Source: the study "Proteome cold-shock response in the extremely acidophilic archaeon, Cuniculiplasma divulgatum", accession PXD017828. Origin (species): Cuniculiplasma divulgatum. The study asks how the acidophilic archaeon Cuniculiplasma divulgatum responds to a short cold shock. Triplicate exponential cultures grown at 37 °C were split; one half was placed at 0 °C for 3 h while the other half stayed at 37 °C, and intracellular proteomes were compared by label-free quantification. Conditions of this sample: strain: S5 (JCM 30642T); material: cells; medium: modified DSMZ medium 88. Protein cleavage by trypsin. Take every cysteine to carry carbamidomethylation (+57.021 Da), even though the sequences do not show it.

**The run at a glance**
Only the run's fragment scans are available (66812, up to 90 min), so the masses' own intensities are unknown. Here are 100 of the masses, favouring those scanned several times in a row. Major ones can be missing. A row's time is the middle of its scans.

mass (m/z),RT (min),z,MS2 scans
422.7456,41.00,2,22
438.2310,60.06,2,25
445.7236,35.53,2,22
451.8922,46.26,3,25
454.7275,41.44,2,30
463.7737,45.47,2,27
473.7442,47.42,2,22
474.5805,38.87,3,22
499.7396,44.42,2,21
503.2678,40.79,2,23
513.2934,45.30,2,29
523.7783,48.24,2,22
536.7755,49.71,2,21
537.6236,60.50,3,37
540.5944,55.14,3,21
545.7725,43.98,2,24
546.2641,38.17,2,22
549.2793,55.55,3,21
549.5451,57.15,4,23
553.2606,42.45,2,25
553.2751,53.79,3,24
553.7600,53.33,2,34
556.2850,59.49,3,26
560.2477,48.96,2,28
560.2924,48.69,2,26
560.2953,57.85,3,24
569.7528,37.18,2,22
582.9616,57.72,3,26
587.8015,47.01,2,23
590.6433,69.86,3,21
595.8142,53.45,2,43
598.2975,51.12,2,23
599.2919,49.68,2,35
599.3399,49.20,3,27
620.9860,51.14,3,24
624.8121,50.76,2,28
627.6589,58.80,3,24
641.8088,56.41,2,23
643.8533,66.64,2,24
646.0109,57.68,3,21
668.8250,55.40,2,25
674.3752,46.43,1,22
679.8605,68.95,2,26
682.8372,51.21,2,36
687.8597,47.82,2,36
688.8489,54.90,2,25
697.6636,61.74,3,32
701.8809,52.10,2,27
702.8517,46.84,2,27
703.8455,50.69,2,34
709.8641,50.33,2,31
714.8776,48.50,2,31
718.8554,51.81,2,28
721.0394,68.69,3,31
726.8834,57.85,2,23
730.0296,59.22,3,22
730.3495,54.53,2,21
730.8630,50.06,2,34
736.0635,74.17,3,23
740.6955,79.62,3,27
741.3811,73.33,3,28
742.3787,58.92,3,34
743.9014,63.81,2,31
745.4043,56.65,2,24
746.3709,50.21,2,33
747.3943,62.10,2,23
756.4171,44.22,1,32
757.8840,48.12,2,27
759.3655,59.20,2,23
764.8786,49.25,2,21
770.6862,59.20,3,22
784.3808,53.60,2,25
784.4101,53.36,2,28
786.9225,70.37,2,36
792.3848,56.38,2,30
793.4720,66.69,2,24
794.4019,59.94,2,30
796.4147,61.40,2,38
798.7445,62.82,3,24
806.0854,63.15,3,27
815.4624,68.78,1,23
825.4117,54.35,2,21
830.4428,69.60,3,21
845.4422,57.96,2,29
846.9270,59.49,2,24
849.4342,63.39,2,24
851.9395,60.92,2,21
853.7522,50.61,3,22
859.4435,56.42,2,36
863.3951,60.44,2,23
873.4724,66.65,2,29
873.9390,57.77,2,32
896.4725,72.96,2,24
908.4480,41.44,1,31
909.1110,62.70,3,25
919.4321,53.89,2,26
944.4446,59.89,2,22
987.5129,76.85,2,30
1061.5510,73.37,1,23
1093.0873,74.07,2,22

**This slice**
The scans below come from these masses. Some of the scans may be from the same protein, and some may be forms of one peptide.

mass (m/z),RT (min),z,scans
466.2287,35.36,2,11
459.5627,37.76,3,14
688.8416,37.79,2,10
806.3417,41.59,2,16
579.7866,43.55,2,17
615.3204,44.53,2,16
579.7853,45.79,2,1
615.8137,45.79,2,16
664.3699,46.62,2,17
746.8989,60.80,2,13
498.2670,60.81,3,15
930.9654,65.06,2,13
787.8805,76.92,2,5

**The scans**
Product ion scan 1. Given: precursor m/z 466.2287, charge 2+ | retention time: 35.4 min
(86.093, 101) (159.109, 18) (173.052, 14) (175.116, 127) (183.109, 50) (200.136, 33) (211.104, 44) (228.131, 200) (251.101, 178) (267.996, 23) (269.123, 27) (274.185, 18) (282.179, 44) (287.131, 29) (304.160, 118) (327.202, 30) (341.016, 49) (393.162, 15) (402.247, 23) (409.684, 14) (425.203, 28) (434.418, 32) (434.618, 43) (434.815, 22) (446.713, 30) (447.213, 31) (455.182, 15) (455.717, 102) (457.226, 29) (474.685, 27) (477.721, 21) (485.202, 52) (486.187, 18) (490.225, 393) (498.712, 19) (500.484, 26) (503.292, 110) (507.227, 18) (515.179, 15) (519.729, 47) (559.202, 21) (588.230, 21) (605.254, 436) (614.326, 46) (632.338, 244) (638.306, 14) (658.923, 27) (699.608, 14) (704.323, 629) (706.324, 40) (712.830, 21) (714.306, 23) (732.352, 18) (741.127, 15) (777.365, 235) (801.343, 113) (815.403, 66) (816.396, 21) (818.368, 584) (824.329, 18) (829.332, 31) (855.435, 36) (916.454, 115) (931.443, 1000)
Potential peptides:
#1 INVDGEER	0.99
Source protein: Putative methylthioribose-1-phosphate isomerase (CSP5_1526, A0A1N5VUR7)
Peaks accounted for:
y1	175.116
a2	200.136
b2-17	211.104
b2	228.131
y2-17	287.131
y2	304.160
b3	327.202
y7^2+	409.684
b4-17	425.203
precursor-18^2+	457.226
y4	490.225
y5-17	588.230
y5	605.254
y6	704.323
y7-17	801.343
y7	818.368
precursor	931.443

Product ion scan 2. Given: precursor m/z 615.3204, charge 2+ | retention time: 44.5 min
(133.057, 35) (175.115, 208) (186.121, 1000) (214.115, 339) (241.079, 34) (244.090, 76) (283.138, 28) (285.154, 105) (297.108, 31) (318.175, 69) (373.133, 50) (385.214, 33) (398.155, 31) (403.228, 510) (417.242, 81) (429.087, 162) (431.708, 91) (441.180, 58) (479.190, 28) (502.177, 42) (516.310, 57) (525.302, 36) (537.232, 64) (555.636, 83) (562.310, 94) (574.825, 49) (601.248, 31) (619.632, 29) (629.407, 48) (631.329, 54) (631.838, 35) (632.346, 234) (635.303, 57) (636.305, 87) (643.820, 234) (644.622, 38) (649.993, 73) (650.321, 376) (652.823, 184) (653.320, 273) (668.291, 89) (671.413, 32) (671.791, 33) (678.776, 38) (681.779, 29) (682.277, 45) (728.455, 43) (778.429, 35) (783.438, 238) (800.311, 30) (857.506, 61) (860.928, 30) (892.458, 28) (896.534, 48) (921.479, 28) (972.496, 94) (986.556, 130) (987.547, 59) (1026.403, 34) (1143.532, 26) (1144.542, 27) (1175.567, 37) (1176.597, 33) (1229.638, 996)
Potential peptides:
#1 DQEEVLVVNGK	0.90
Source protein: Putative methylthioribose-1-phosphate isomerase (CSP5_1526, A0A1N5VUR7)
Peaks accounted for:
y2-18	186.121
b2	244.090
y3	318.175
b3	373.133
y4	417.242
b4	502.177
y5	516.310
b5	601.248
y6	629.407
y7	728.455
y8	857.506
y9	986.556
precursor	1229.638

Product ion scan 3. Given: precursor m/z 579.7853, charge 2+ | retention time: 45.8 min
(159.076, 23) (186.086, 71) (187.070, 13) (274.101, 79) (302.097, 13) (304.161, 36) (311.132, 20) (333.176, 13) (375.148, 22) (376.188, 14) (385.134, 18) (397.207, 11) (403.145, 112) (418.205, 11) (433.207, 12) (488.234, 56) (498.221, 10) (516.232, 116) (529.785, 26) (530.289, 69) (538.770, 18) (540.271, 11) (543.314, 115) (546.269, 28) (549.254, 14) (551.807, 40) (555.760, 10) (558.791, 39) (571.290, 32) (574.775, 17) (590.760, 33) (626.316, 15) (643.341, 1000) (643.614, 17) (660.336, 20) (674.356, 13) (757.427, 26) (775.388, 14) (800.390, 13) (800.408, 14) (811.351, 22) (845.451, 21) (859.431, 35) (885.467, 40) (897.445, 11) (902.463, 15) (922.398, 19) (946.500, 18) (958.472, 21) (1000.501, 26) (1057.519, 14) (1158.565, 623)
Potential peptides:
#1 TGDEIPIEER	0.99
Source protein: Putative methylthioribose-1-phosphate isomerase (CSP5_1526, A0A1N5VUR7)
Peaks accounted for:
b2	159.076
b3	274.101
int. GDE	302.097
y2	304.161
b4-18	385.134
b4	403.145
y3	433.207
a5	488.234
b5-18	498.221
b5	516.232
y5-17	626.316
y5	643.341
y7	885.467
y8	1000.501
y9	1057.519
precursor	1158.565

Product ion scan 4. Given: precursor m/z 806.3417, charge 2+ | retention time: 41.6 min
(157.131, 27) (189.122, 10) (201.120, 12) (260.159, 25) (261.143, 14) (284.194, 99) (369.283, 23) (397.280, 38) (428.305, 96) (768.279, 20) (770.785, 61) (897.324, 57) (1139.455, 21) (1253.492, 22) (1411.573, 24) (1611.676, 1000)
Potential peptides:
#1 SLGTNEIECECGSR	0.90
Source protein: DNA-directed RNA polymerase subunit Rpo12 (rpo12, A0A1N5SV89)
Peaks accounted for:
b2	201.120
y6	768.279
y7	897.324
y9	1139.455
y10	1253.492
y12	1411.573
precursor	1611.676

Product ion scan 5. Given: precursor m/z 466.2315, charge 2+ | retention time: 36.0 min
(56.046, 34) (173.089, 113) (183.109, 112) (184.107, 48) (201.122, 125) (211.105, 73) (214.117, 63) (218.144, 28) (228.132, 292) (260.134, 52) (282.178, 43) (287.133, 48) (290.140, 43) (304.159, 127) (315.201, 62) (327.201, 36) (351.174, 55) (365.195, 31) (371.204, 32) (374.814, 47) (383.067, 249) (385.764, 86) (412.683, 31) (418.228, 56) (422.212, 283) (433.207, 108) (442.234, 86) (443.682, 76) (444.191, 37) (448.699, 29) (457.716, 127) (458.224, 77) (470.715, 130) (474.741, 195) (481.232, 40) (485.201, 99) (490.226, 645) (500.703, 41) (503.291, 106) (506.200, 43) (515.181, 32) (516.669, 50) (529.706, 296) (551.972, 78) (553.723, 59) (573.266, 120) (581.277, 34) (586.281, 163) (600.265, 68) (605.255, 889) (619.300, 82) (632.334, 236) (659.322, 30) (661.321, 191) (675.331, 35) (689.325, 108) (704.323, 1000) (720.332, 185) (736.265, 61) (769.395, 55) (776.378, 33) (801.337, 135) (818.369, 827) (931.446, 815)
The same precursor as scan 1. Shared peaks include that scan's b2, b3, y2, y4, y5, y6 and y7.
Potential peptides:
#1 INVDGEER	0.90
Source protein: Putative methylthioribose-1-phosphate isomerase (CSP5_1526, A0A1N5VUR7)
Peaks accounted for:
b2-17	211.105
b2	228.132
y2-17	287.133
y2	304.159
b3	327.201
y3	433.207
b4	442.234
precursor-17^2+	457.716
b5-18	481.232
y4	490.226
y5	605.255
y6	704.323
y7-17	801.337
y7	818.369
precursor	931.446

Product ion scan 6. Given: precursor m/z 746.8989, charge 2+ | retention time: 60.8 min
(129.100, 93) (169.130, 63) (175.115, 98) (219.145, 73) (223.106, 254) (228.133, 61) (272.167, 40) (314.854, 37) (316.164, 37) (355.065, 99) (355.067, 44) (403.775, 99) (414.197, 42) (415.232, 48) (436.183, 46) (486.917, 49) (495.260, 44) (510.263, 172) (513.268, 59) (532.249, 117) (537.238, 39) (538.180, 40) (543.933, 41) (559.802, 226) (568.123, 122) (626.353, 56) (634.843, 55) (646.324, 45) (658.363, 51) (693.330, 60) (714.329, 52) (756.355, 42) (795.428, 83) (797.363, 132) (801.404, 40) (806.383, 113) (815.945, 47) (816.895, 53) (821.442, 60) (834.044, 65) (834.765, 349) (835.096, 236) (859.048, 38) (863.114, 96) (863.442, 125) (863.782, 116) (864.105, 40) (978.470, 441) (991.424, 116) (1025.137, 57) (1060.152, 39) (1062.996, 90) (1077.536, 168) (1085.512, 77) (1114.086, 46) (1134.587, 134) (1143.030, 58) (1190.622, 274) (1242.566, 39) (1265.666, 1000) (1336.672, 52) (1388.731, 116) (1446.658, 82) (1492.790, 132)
Potential peptides:
#1 NIFVFVDETRPR	0.90
Source protein: Putative methylthioribose-1-phosphate isomerase (CSP5_1526, A0A1N5VUR7)
Peaks accounted for:
b2	228.133
y2	272.167
y8^2+	510.263
y9^2+	559.802
y5	658.363
y6-17	756.355
y10	1265.666
precursor	1492.790

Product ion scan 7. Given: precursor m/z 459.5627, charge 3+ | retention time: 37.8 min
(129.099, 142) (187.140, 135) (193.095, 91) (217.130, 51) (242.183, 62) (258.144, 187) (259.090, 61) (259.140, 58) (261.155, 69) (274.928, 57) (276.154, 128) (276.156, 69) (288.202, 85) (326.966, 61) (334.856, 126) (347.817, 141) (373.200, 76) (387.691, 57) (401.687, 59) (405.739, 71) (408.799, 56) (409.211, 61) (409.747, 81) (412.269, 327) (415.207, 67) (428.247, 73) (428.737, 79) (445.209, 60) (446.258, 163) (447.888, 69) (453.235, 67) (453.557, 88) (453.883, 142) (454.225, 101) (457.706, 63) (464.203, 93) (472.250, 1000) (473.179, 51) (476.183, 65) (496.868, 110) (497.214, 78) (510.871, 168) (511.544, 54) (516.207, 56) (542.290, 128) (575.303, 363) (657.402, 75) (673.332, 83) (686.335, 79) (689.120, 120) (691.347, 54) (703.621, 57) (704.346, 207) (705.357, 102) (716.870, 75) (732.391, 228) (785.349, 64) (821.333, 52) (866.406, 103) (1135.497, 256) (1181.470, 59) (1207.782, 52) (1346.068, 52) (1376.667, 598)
Potential peptides:
#1 IKGENMEEAVEK	0.99
Source protein: Putative methylthioribose-1-phosphate isomerase (CSP5_1526, A0A1N5VUR7)
Peaks accounted for:
b2	242.183
y2-18	258.144
y2	276.156
b7^2+	401.687
b4	428.247
y4	446.258
precursor-18^3+	453.557
precursor-17^3+	453.883
b8-17^2+	457.706
b5	542.290
y5	575.303
b6	673.332
y6-18	686.335
y6	704.346
b7-17	785.349
y10	1135.497
precursor	1376.667

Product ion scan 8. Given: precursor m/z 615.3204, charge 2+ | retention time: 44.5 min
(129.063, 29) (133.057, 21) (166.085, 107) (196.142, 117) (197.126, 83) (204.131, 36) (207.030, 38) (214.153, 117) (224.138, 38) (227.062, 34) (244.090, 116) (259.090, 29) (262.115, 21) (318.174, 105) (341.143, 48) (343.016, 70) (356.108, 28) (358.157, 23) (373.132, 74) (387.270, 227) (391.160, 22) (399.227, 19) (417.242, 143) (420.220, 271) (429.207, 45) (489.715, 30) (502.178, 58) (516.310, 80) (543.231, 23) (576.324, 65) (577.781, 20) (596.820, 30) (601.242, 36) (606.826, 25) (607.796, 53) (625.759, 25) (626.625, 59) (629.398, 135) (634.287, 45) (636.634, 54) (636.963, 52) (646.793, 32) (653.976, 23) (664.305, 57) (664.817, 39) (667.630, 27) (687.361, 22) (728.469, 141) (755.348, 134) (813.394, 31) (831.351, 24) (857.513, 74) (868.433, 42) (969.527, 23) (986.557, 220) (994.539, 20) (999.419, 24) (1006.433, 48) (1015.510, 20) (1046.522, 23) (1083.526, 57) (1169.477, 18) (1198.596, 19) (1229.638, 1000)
The same precursor as scan 2 and at about the same time. The peaks in common include that scan's b5, y3, y4, y5, y6, y7, y8 and y9.
Potential peptides:
#1 DQEEVLVVNGK	0.99
Source protein: Putative methylthioribose-1-phosphate isomerase (CSP5_1526, A0A1N5VUR7)
Peaks accounted for:
y2	204.131
b2-17	227.062
b2	244.090
y3	318.174
b3-17	356.108
int. EEV	358.157
b3	373.132
y4	417.242
b4	502.178
y5	516.310
b5	601.242
y6	629.398
y7	728.469
b7	813.394
y8	857.513
y9-17	969.527
y9	986.557
b10	1083.526

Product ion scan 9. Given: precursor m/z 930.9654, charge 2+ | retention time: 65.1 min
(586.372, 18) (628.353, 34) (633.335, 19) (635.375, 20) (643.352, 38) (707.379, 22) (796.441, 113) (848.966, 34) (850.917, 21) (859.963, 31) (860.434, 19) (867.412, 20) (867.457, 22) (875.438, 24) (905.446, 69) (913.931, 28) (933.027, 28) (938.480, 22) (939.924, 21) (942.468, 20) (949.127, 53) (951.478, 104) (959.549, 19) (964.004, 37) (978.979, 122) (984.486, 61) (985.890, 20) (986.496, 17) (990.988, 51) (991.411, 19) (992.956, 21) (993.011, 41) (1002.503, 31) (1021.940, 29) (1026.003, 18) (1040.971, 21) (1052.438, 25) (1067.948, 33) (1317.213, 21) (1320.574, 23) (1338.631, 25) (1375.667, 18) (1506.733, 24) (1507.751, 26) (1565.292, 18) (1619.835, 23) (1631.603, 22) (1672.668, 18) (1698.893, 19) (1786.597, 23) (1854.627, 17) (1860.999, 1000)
Potential peptides:
#1 KQCQTLQVSVADAEQR	0.60
#2 something else	0.40
Peaks accounted for:
y8	875.438
b8	986.496

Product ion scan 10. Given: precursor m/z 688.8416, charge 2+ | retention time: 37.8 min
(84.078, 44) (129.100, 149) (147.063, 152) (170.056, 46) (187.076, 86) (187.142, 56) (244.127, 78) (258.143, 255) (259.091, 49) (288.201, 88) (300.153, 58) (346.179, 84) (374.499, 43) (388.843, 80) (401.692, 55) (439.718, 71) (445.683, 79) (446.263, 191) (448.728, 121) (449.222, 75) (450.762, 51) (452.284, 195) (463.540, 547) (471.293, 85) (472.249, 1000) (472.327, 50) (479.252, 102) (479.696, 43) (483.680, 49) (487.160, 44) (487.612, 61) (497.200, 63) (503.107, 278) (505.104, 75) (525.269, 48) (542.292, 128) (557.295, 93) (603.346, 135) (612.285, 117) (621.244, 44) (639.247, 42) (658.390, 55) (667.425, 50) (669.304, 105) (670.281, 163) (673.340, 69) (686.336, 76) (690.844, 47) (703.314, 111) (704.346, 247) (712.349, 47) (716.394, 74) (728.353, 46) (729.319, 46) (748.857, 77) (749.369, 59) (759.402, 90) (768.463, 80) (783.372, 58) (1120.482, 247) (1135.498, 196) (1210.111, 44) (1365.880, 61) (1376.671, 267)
The same neutral mass as scan 7, at another charge and at about the same time. The peaks in common include that scan's b5, b6, b7^2+, y4, y6 and y10.
Potential peptides:
#1 IKGENMEEAVEK	0.90
Source protein: Putative methylthioribose-1-phosphate isomerase (CSP5_1526, A0A1N5VUR7)
Peaks accounted for:
y2-18	258.143
b7^2+	401.692
y4	446.263
b5-17	525.269
b5	542.292
y5-18	557.295
b6	673.340
y6-18	686.336
y6	704.346
y10	1135.498
precursor	1376.671

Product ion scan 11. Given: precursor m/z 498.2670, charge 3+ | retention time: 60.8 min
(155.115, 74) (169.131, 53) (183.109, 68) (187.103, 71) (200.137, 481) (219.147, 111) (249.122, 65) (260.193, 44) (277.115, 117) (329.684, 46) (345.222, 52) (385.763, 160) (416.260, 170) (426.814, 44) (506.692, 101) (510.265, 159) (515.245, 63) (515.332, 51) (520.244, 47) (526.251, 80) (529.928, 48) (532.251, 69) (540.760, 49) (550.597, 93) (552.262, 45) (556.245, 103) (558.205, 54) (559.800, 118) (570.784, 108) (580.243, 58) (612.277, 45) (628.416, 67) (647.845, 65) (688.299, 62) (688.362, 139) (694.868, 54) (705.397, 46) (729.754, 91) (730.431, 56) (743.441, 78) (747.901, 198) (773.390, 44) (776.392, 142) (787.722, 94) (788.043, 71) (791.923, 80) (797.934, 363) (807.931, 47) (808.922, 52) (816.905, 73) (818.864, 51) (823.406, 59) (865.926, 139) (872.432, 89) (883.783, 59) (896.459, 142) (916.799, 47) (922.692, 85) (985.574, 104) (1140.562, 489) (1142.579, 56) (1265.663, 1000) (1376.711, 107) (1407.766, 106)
The same neutral mass as scan 6, at another charge and at about the same time. Recurring here: that scan's y8^2+, y9^2+ and y10.
Potential peptides:
#1 NIFVFVDETRPR	0.90
Source protein: Putative methylthioribose-1-phosphate isomerase (CSP5_1526, A0A1N5VUR7)
Peaks accounted for:
a2	200.137
y5^2+	329.684
y8^2+	510.265
y9^2+	559.800
y6	773.390
y10	1265.663

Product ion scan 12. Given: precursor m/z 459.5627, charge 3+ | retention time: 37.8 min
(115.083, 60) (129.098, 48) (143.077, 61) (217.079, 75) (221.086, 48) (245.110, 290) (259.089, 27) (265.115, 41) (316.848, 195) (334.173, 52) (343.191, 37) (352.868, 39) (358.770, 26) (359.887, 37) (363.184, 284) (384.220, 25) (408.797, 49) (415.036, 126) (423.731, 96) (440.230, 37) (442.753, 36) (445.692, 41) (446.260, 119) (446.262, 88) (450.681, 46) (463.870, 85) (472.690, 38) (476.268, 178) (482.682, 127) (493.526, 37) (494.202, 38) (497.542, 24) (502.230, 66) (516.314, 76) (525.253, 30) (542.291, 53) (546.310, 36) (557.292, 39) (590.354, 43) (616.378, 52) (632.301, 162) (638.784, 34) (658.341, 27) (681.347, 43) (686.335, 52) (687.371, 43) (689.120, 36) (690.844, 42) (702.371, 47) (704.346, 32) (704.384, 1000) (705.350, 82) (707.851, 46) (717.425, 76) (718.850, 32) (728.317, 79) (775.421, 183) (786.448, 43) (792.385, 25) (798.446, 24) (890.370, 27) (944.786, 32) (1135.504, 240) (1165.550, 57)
Same precursor as scan 7 and at about the same time. Recurring here: that scan's b5, y4, y6 and y10.
Potential peptides:
#1 IKGENMEEAVEK	0.90
Source protein: Putative methylthioribose-1-phosphate isomerase (CSP5_1526, A0A1N5VUR7)
Peaks accounted for:
y4	446.262
b5	542.291
y5-18	557.292
y11^2+	632.301
y6-18	686.335
y6	704.346
y10	1135.504

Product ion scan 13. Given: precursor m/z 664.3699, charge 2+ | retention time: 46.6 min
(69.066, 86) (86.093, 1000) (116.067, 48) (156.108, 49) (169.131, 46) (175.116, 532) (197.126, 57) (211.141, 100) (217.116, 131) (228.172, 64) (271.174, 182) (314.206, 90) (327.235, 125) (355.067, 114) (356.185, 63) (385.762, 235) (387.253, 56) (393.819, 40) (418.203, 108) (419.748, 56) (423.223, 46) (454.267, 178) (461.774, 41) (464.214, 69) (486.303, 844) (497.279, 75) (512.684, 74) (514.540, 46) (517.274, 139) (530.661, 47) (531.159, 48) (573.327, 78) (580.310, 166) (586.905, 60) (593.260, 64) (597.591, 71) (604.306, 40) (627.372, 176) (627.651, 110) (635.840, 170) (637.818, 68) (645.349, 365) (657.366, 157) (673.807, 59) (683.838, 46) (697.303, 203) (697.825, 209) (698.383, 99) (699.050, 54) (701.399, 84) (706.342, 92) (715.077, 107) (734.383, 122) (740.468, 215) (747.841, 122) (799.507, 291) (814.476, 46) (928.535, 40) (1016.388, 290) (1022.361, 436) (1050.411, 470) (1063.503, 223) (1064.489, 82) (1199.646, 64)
Potential peptides:
#1 KGDVNLAIVGADR	0.90
Source protein: Putative methylthioribose-1-phosphate isomerase (CSP5_1526, A0A1N5VUR7)
Peaks accounted for:
y1	175.116
y4	418.203
y5	517.274
b7	698.383
y7	701.399
y8	814.476
y9	928.535
y12	1199.646

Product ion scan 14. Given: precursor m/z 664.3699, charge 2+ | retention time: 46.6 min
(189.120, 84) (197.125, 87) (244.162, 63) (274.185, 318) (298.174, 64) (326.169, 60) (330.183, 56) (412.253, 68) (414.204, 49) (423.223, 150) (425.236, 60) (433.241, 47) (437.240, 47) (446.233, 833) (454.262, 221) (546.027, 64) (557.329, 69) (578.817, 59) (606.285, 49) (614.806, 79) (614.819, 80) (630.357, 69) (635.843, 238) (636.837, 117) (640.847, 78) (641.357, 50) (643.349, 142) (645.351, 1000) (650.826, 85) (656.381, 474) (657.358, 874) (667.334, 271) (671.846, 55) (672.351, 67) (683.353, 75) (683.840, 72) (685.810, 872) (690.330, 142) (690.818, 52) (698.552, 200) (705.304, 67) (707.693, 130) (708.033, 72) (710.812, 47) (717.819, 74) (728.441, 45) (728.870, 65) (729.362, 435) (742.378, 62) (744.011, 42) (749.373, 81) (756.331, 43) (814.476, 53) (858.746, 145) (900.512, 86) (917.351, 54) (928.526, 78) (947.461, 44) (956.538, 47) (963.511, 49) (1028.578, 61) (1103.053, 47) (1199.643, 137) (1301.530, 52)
The same precursor as scan 13 and at about the same time. The peaks in common include that scan's y8, y9 and y12.
Potential peptides:
#1 KGDVNLAIVGADR	0.90
Source protein: Putative methylthioribose-1-phosphate isomerase (CSP5_1526, A0A1N5VUR7)
Peaks accounted for:
y6	630.357
y8	814.476
y9	928.526
y12	1199.643

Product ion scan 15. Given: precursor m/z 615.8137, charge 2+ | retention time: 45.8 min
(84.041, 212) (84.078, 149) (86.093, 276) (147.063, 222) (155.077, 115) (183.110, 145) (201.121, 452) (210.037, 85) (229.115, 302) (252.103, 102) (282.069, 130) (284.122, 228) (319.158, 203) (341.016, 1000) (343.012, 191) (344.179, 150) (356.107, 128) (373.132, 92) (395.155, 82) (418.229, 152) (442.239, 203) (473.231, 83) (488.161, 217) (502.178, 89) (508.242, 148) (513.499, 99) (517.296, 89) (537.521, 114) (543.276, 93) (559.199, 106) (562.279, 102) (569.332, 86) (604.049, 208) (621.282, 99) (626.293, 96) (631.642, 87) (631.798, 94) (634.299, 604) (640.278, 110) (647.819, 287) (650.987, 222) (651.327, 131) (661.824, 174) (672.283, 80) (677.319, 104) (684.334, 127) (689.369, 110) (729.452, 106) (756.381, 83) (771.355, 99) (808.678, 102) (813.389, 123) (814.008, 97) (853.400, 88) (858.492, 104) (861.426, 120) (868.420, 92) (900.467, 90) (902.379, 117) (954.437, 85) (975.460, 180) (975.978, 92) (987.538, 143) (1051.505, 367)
Relative to scan 2, this peptide measures about 0.99 Da heavier. Recurring here: scan 2's b3 and b4. Shifted by that mass: scan 2's y3 to 319.158, y4 to 418.229, y5 to 517.296, y7 to 729.452, y8 to 858.492.
Potential peptides:
#1 DQEEVLVVN(deam)GK	0.65
#2 something else	0.35
Source protein: Putative methylthioribose-1-phosphate isomerase (CSP5_1526, A0A1N5VUR7), if the peptide is right
Peaks accounted for:
y3	319.158
b3-17	356.107
b3	373.132
y4	418.229
b4	502.178
y5	517.296
y7	729.452
b7	813.389
y8	858.492
y9	987.538

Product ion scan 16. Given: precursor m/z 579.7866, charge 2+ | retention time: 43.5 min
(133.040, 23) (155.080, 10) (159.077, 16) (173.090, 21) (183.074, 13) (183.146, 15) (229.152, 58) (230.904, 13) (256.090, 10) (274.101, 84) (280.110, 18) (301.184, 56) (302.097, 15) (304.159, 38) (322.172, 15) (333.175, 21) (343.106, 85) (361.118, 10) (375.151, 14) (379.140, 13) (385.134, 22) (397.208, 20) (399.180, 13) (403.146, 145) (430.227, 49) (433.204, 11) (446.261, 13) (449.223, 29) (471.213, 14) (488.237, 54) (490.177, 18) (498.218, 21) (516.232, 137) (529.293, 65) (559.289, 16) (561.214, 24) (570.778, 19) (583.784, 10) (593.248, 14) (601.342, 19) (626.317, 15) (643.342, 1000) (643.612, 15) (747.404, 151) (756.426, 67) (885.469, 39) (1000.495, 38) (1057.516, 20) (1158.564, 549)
The same precursor as scan 3, but 2 min earlier. Recurring here: that scan's b4, b5, y2, y3, y5, y7, y8 and y9.
Potential peptides:
#1 TGDEIPIEER	0.99
Source protein: Putative methylthioribose-1-phosphate isomerase (CSP5_1526, A0A1N5VUR7)
Peaks accounted for:
b2	159.077
b3-18	256.090
b3	274.101
int. GDE	302.097
y2	304.159
y5^2+	322.172
a4	375.151
b4-18	385.134
b4	403.146
y3	433.204
a5	488.237
b5-18	498.218
b5	516.232
precursor-18^2+	570.778
y5-17	626.317
y5	643.342
y6	756.426
y7	885.469
y8	1000.495
y9	1057.516
precursor	1158.564

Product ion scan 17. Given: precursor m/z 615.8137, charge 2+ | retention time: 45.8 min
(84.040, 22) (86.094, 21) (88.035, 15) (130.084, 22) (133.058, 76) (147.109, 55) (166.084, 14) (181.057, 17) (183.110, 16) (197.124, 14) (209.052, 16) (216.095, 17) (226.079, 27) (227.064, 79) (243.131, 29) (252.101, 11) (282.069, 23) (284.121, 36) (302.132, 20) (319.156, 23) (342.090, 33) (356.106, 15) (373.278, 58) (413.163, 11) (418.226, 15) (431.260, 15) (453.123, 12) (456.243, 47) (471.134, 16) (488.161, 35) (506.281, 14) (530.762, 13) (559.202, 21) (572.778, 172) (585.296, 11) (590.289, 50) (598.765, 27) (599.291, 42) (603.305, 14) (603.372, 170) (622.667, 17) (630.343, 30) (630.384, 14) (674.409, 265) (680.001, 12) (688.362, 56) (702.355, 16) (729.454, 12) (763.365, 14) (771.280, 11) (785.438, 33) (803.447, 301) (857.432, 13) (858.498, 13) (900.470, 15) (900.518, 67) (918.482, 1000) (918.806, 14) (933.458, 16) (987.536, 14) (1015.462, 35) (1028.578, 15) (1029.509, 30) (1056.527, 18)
Relative to scan 2, this peptide measures about 0.99 Da heavier. Shifted by that mass: that scan's y3 to 319.156, y4 to 418.226, y6 to 630.384, y7 to 729.454, y8 to 858.498.
Potential peptides:
#1 DQEEVLVVN(deam)GK	0.75
#2 something else	0.25
Source protein: Putative methylthioribose-1-phosphate isomerase (CSP5_1526, A0A1N5VUR7), if the peptide is right
Peaks accounted for:
immonium L/I	86.094
y1-17	130.084
a2	216.095
b2-18	226.079
b2-17	227.064
y3-17	302.132
y3	319.156
b3-17	356.106
y4	418.226
y6	630.384
y7	729.454
y8	858.498
y9	987.536

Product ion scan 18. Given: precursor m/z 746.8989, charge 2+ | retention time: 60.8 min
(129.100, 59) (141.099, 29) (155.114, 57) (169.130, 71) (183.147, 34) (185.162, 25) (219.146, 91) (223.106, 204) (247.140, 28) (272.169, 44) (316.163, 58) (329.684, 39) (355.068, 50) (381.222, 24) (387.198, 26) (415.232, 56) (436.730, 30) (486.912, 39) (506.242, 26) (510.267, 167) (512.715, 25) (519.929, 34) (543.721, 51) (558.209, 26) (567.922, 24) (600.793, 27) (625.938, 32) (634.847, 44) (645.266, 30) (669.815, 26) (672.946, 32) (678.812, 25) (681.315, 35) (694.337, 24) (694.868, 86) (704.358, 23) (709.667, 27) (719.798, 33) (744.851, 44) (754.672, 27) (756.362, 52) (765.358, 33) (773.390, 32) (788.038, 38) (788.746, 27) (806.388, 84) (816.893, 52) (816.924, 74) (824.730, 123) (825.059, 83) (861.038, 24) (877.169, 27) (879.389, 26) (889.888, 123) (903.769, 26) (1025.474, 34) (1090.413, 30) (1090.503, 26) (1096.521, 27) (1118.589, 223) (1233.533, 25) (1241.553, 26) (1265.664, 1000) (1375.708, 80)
The same precursor as scan 6 and at about the same time. Shared peaks include scan 6's y2, y8^2+ and y10.
Potential peptides:
#1 NIFVFVDETRPR	0.99
Source protein: Putative methylthioribose-1-phosphate isomerase (CSP5_1526, A0A1N5VUR7)
Peaks accounted for:
y2	272.169
y6^2+	387.198
y7^2+	436.730
y8^2+	510.267
y6-17	756.362
y6	773.390
y9	1118.589
y10	1265.664

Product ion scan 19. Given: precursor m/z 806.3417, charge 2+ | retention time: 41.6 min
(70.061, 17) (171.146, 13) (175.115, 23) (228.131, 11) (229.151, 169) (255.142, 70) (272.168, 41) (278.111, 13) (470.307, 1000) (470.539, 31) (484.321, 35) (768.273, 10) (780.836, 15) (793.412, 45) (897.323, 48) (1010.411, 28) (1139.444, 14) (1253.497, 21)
Same precursor as scan 4 and at about the same time. The peaks in common include scan 4's y6, y7, y9 and y10.
Potential peptides:
#1 SLGTNEIECECGSR	0.90
Source protein: DNA-directed RNA polymerase subunit Rpo12 (rpo12, A0A1N5SV89)
Peaks accounted for:
y6	768.273
y7	897.323
y8	1010.411
y9	1139.444
y10	1253.497

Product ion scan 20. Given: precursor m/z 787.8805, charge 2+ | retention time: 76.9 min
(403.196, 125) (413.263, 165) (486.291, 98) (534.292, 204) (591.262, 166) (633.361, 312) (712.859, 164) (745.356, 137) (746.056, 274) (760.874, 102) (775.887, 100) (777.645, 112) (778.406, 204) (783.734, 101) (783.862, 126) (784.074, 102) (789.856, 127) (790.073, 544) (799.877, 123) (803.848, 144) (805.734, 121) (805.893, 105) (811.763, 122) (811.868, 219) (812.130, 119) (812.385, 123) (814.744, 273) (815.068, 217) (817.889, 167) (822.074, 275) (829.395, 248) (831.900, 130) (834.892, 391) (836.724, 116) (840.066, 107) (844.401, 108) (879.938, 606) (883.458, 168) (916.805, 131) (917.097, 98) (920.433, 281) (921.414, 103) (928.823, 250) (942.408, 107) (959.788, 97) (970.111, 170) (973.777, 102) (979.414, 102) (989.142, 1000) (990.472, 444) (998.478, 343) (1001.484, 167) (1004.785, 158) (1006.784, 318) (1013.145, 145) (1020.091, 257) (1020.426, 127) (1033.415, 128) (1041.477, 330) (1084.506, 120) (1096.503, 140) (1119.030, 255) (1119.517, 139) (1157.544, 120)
Potential peptides:
#1 TGSYGFVNFIGNGNK	0.60
#2 something else	0.40
Source protein: Cell surface protein (CPM_1044, A0A1R4A7D7), if the peptide is right
Peaks accounted for: nothing assigned

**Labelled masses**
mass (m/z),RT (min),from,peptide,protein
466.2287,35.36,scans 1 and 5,INVDGEER,Putative methylthioribose-1-phosphate isomerase (A0A1N5VUR7)
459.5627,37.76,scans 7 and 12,IKGENMEEAVEK,Putative methylthioribose-1-phosphate isomerase (A0A1N5VUR7)
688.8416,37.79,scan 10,IKGENMEEAVEK,Putative methylthioribose-1-phosphate isomerase (A0A1N5VUR7)
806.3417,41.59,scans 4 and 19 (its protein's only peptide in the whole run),SLGTNEIECECGSR,rpo12 (rests on one peptide)
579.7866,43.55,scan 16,TGDEIPIEER,Putative methylthioribose-1-phosphate isomerase (A0A1N5VUR7)
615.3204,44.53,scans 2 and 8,DQEEVLVVNGK,Putative methylthioribose-1-phosphate isomerase (A0A1N5VUR7)
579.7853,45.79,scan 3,TGDEIPIEER,Putative methylthioribose-1-phosphate isomerase (A0A1N5VUR7)
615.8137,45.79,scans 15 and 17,DQEEVLVVN(deam)GK (uncertain),"Putative methylthioribose-1-phosphate isomerase (A0A1N5VUR7), if the peptide is right"
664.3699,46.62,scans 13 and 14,KGDVNLAIVGADR,Putative methylthioribose-1-phosphate isomerase (A0A1N5VUR7)
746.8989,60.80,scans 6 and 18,NIFVFVDETRPR,Putative methylthioribose-1-phosphate isomerase (A0A1N5VUR7)
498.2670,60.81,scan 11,NIFVFVDETRPR,Putative methylthioribose-1-phosphate isomerase (A0A1N5VUR7)
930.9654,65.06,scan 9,KQCQTLQVSVADAEQR (uncertain),-
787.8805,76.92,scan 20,TGSYGFVNFIGNGNK (uncertain),"Cell surface protein (A0A1R4A7D7), if the peptide is right"

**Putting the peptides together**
- Scans 1, 2, 3, 5, 6, 7, 8, 10, 11, 12, 13, 14, 16 and 18: 6 peptides of Putative methylthioribose-1-phosphate isomerase (CSP5_1526, A0A1N5VUR7). These scans cover residues 3-10, 73-84, 170-181, 213-225 and 267-287 of its 344 residues. Scans 15 and 17 may belong here too.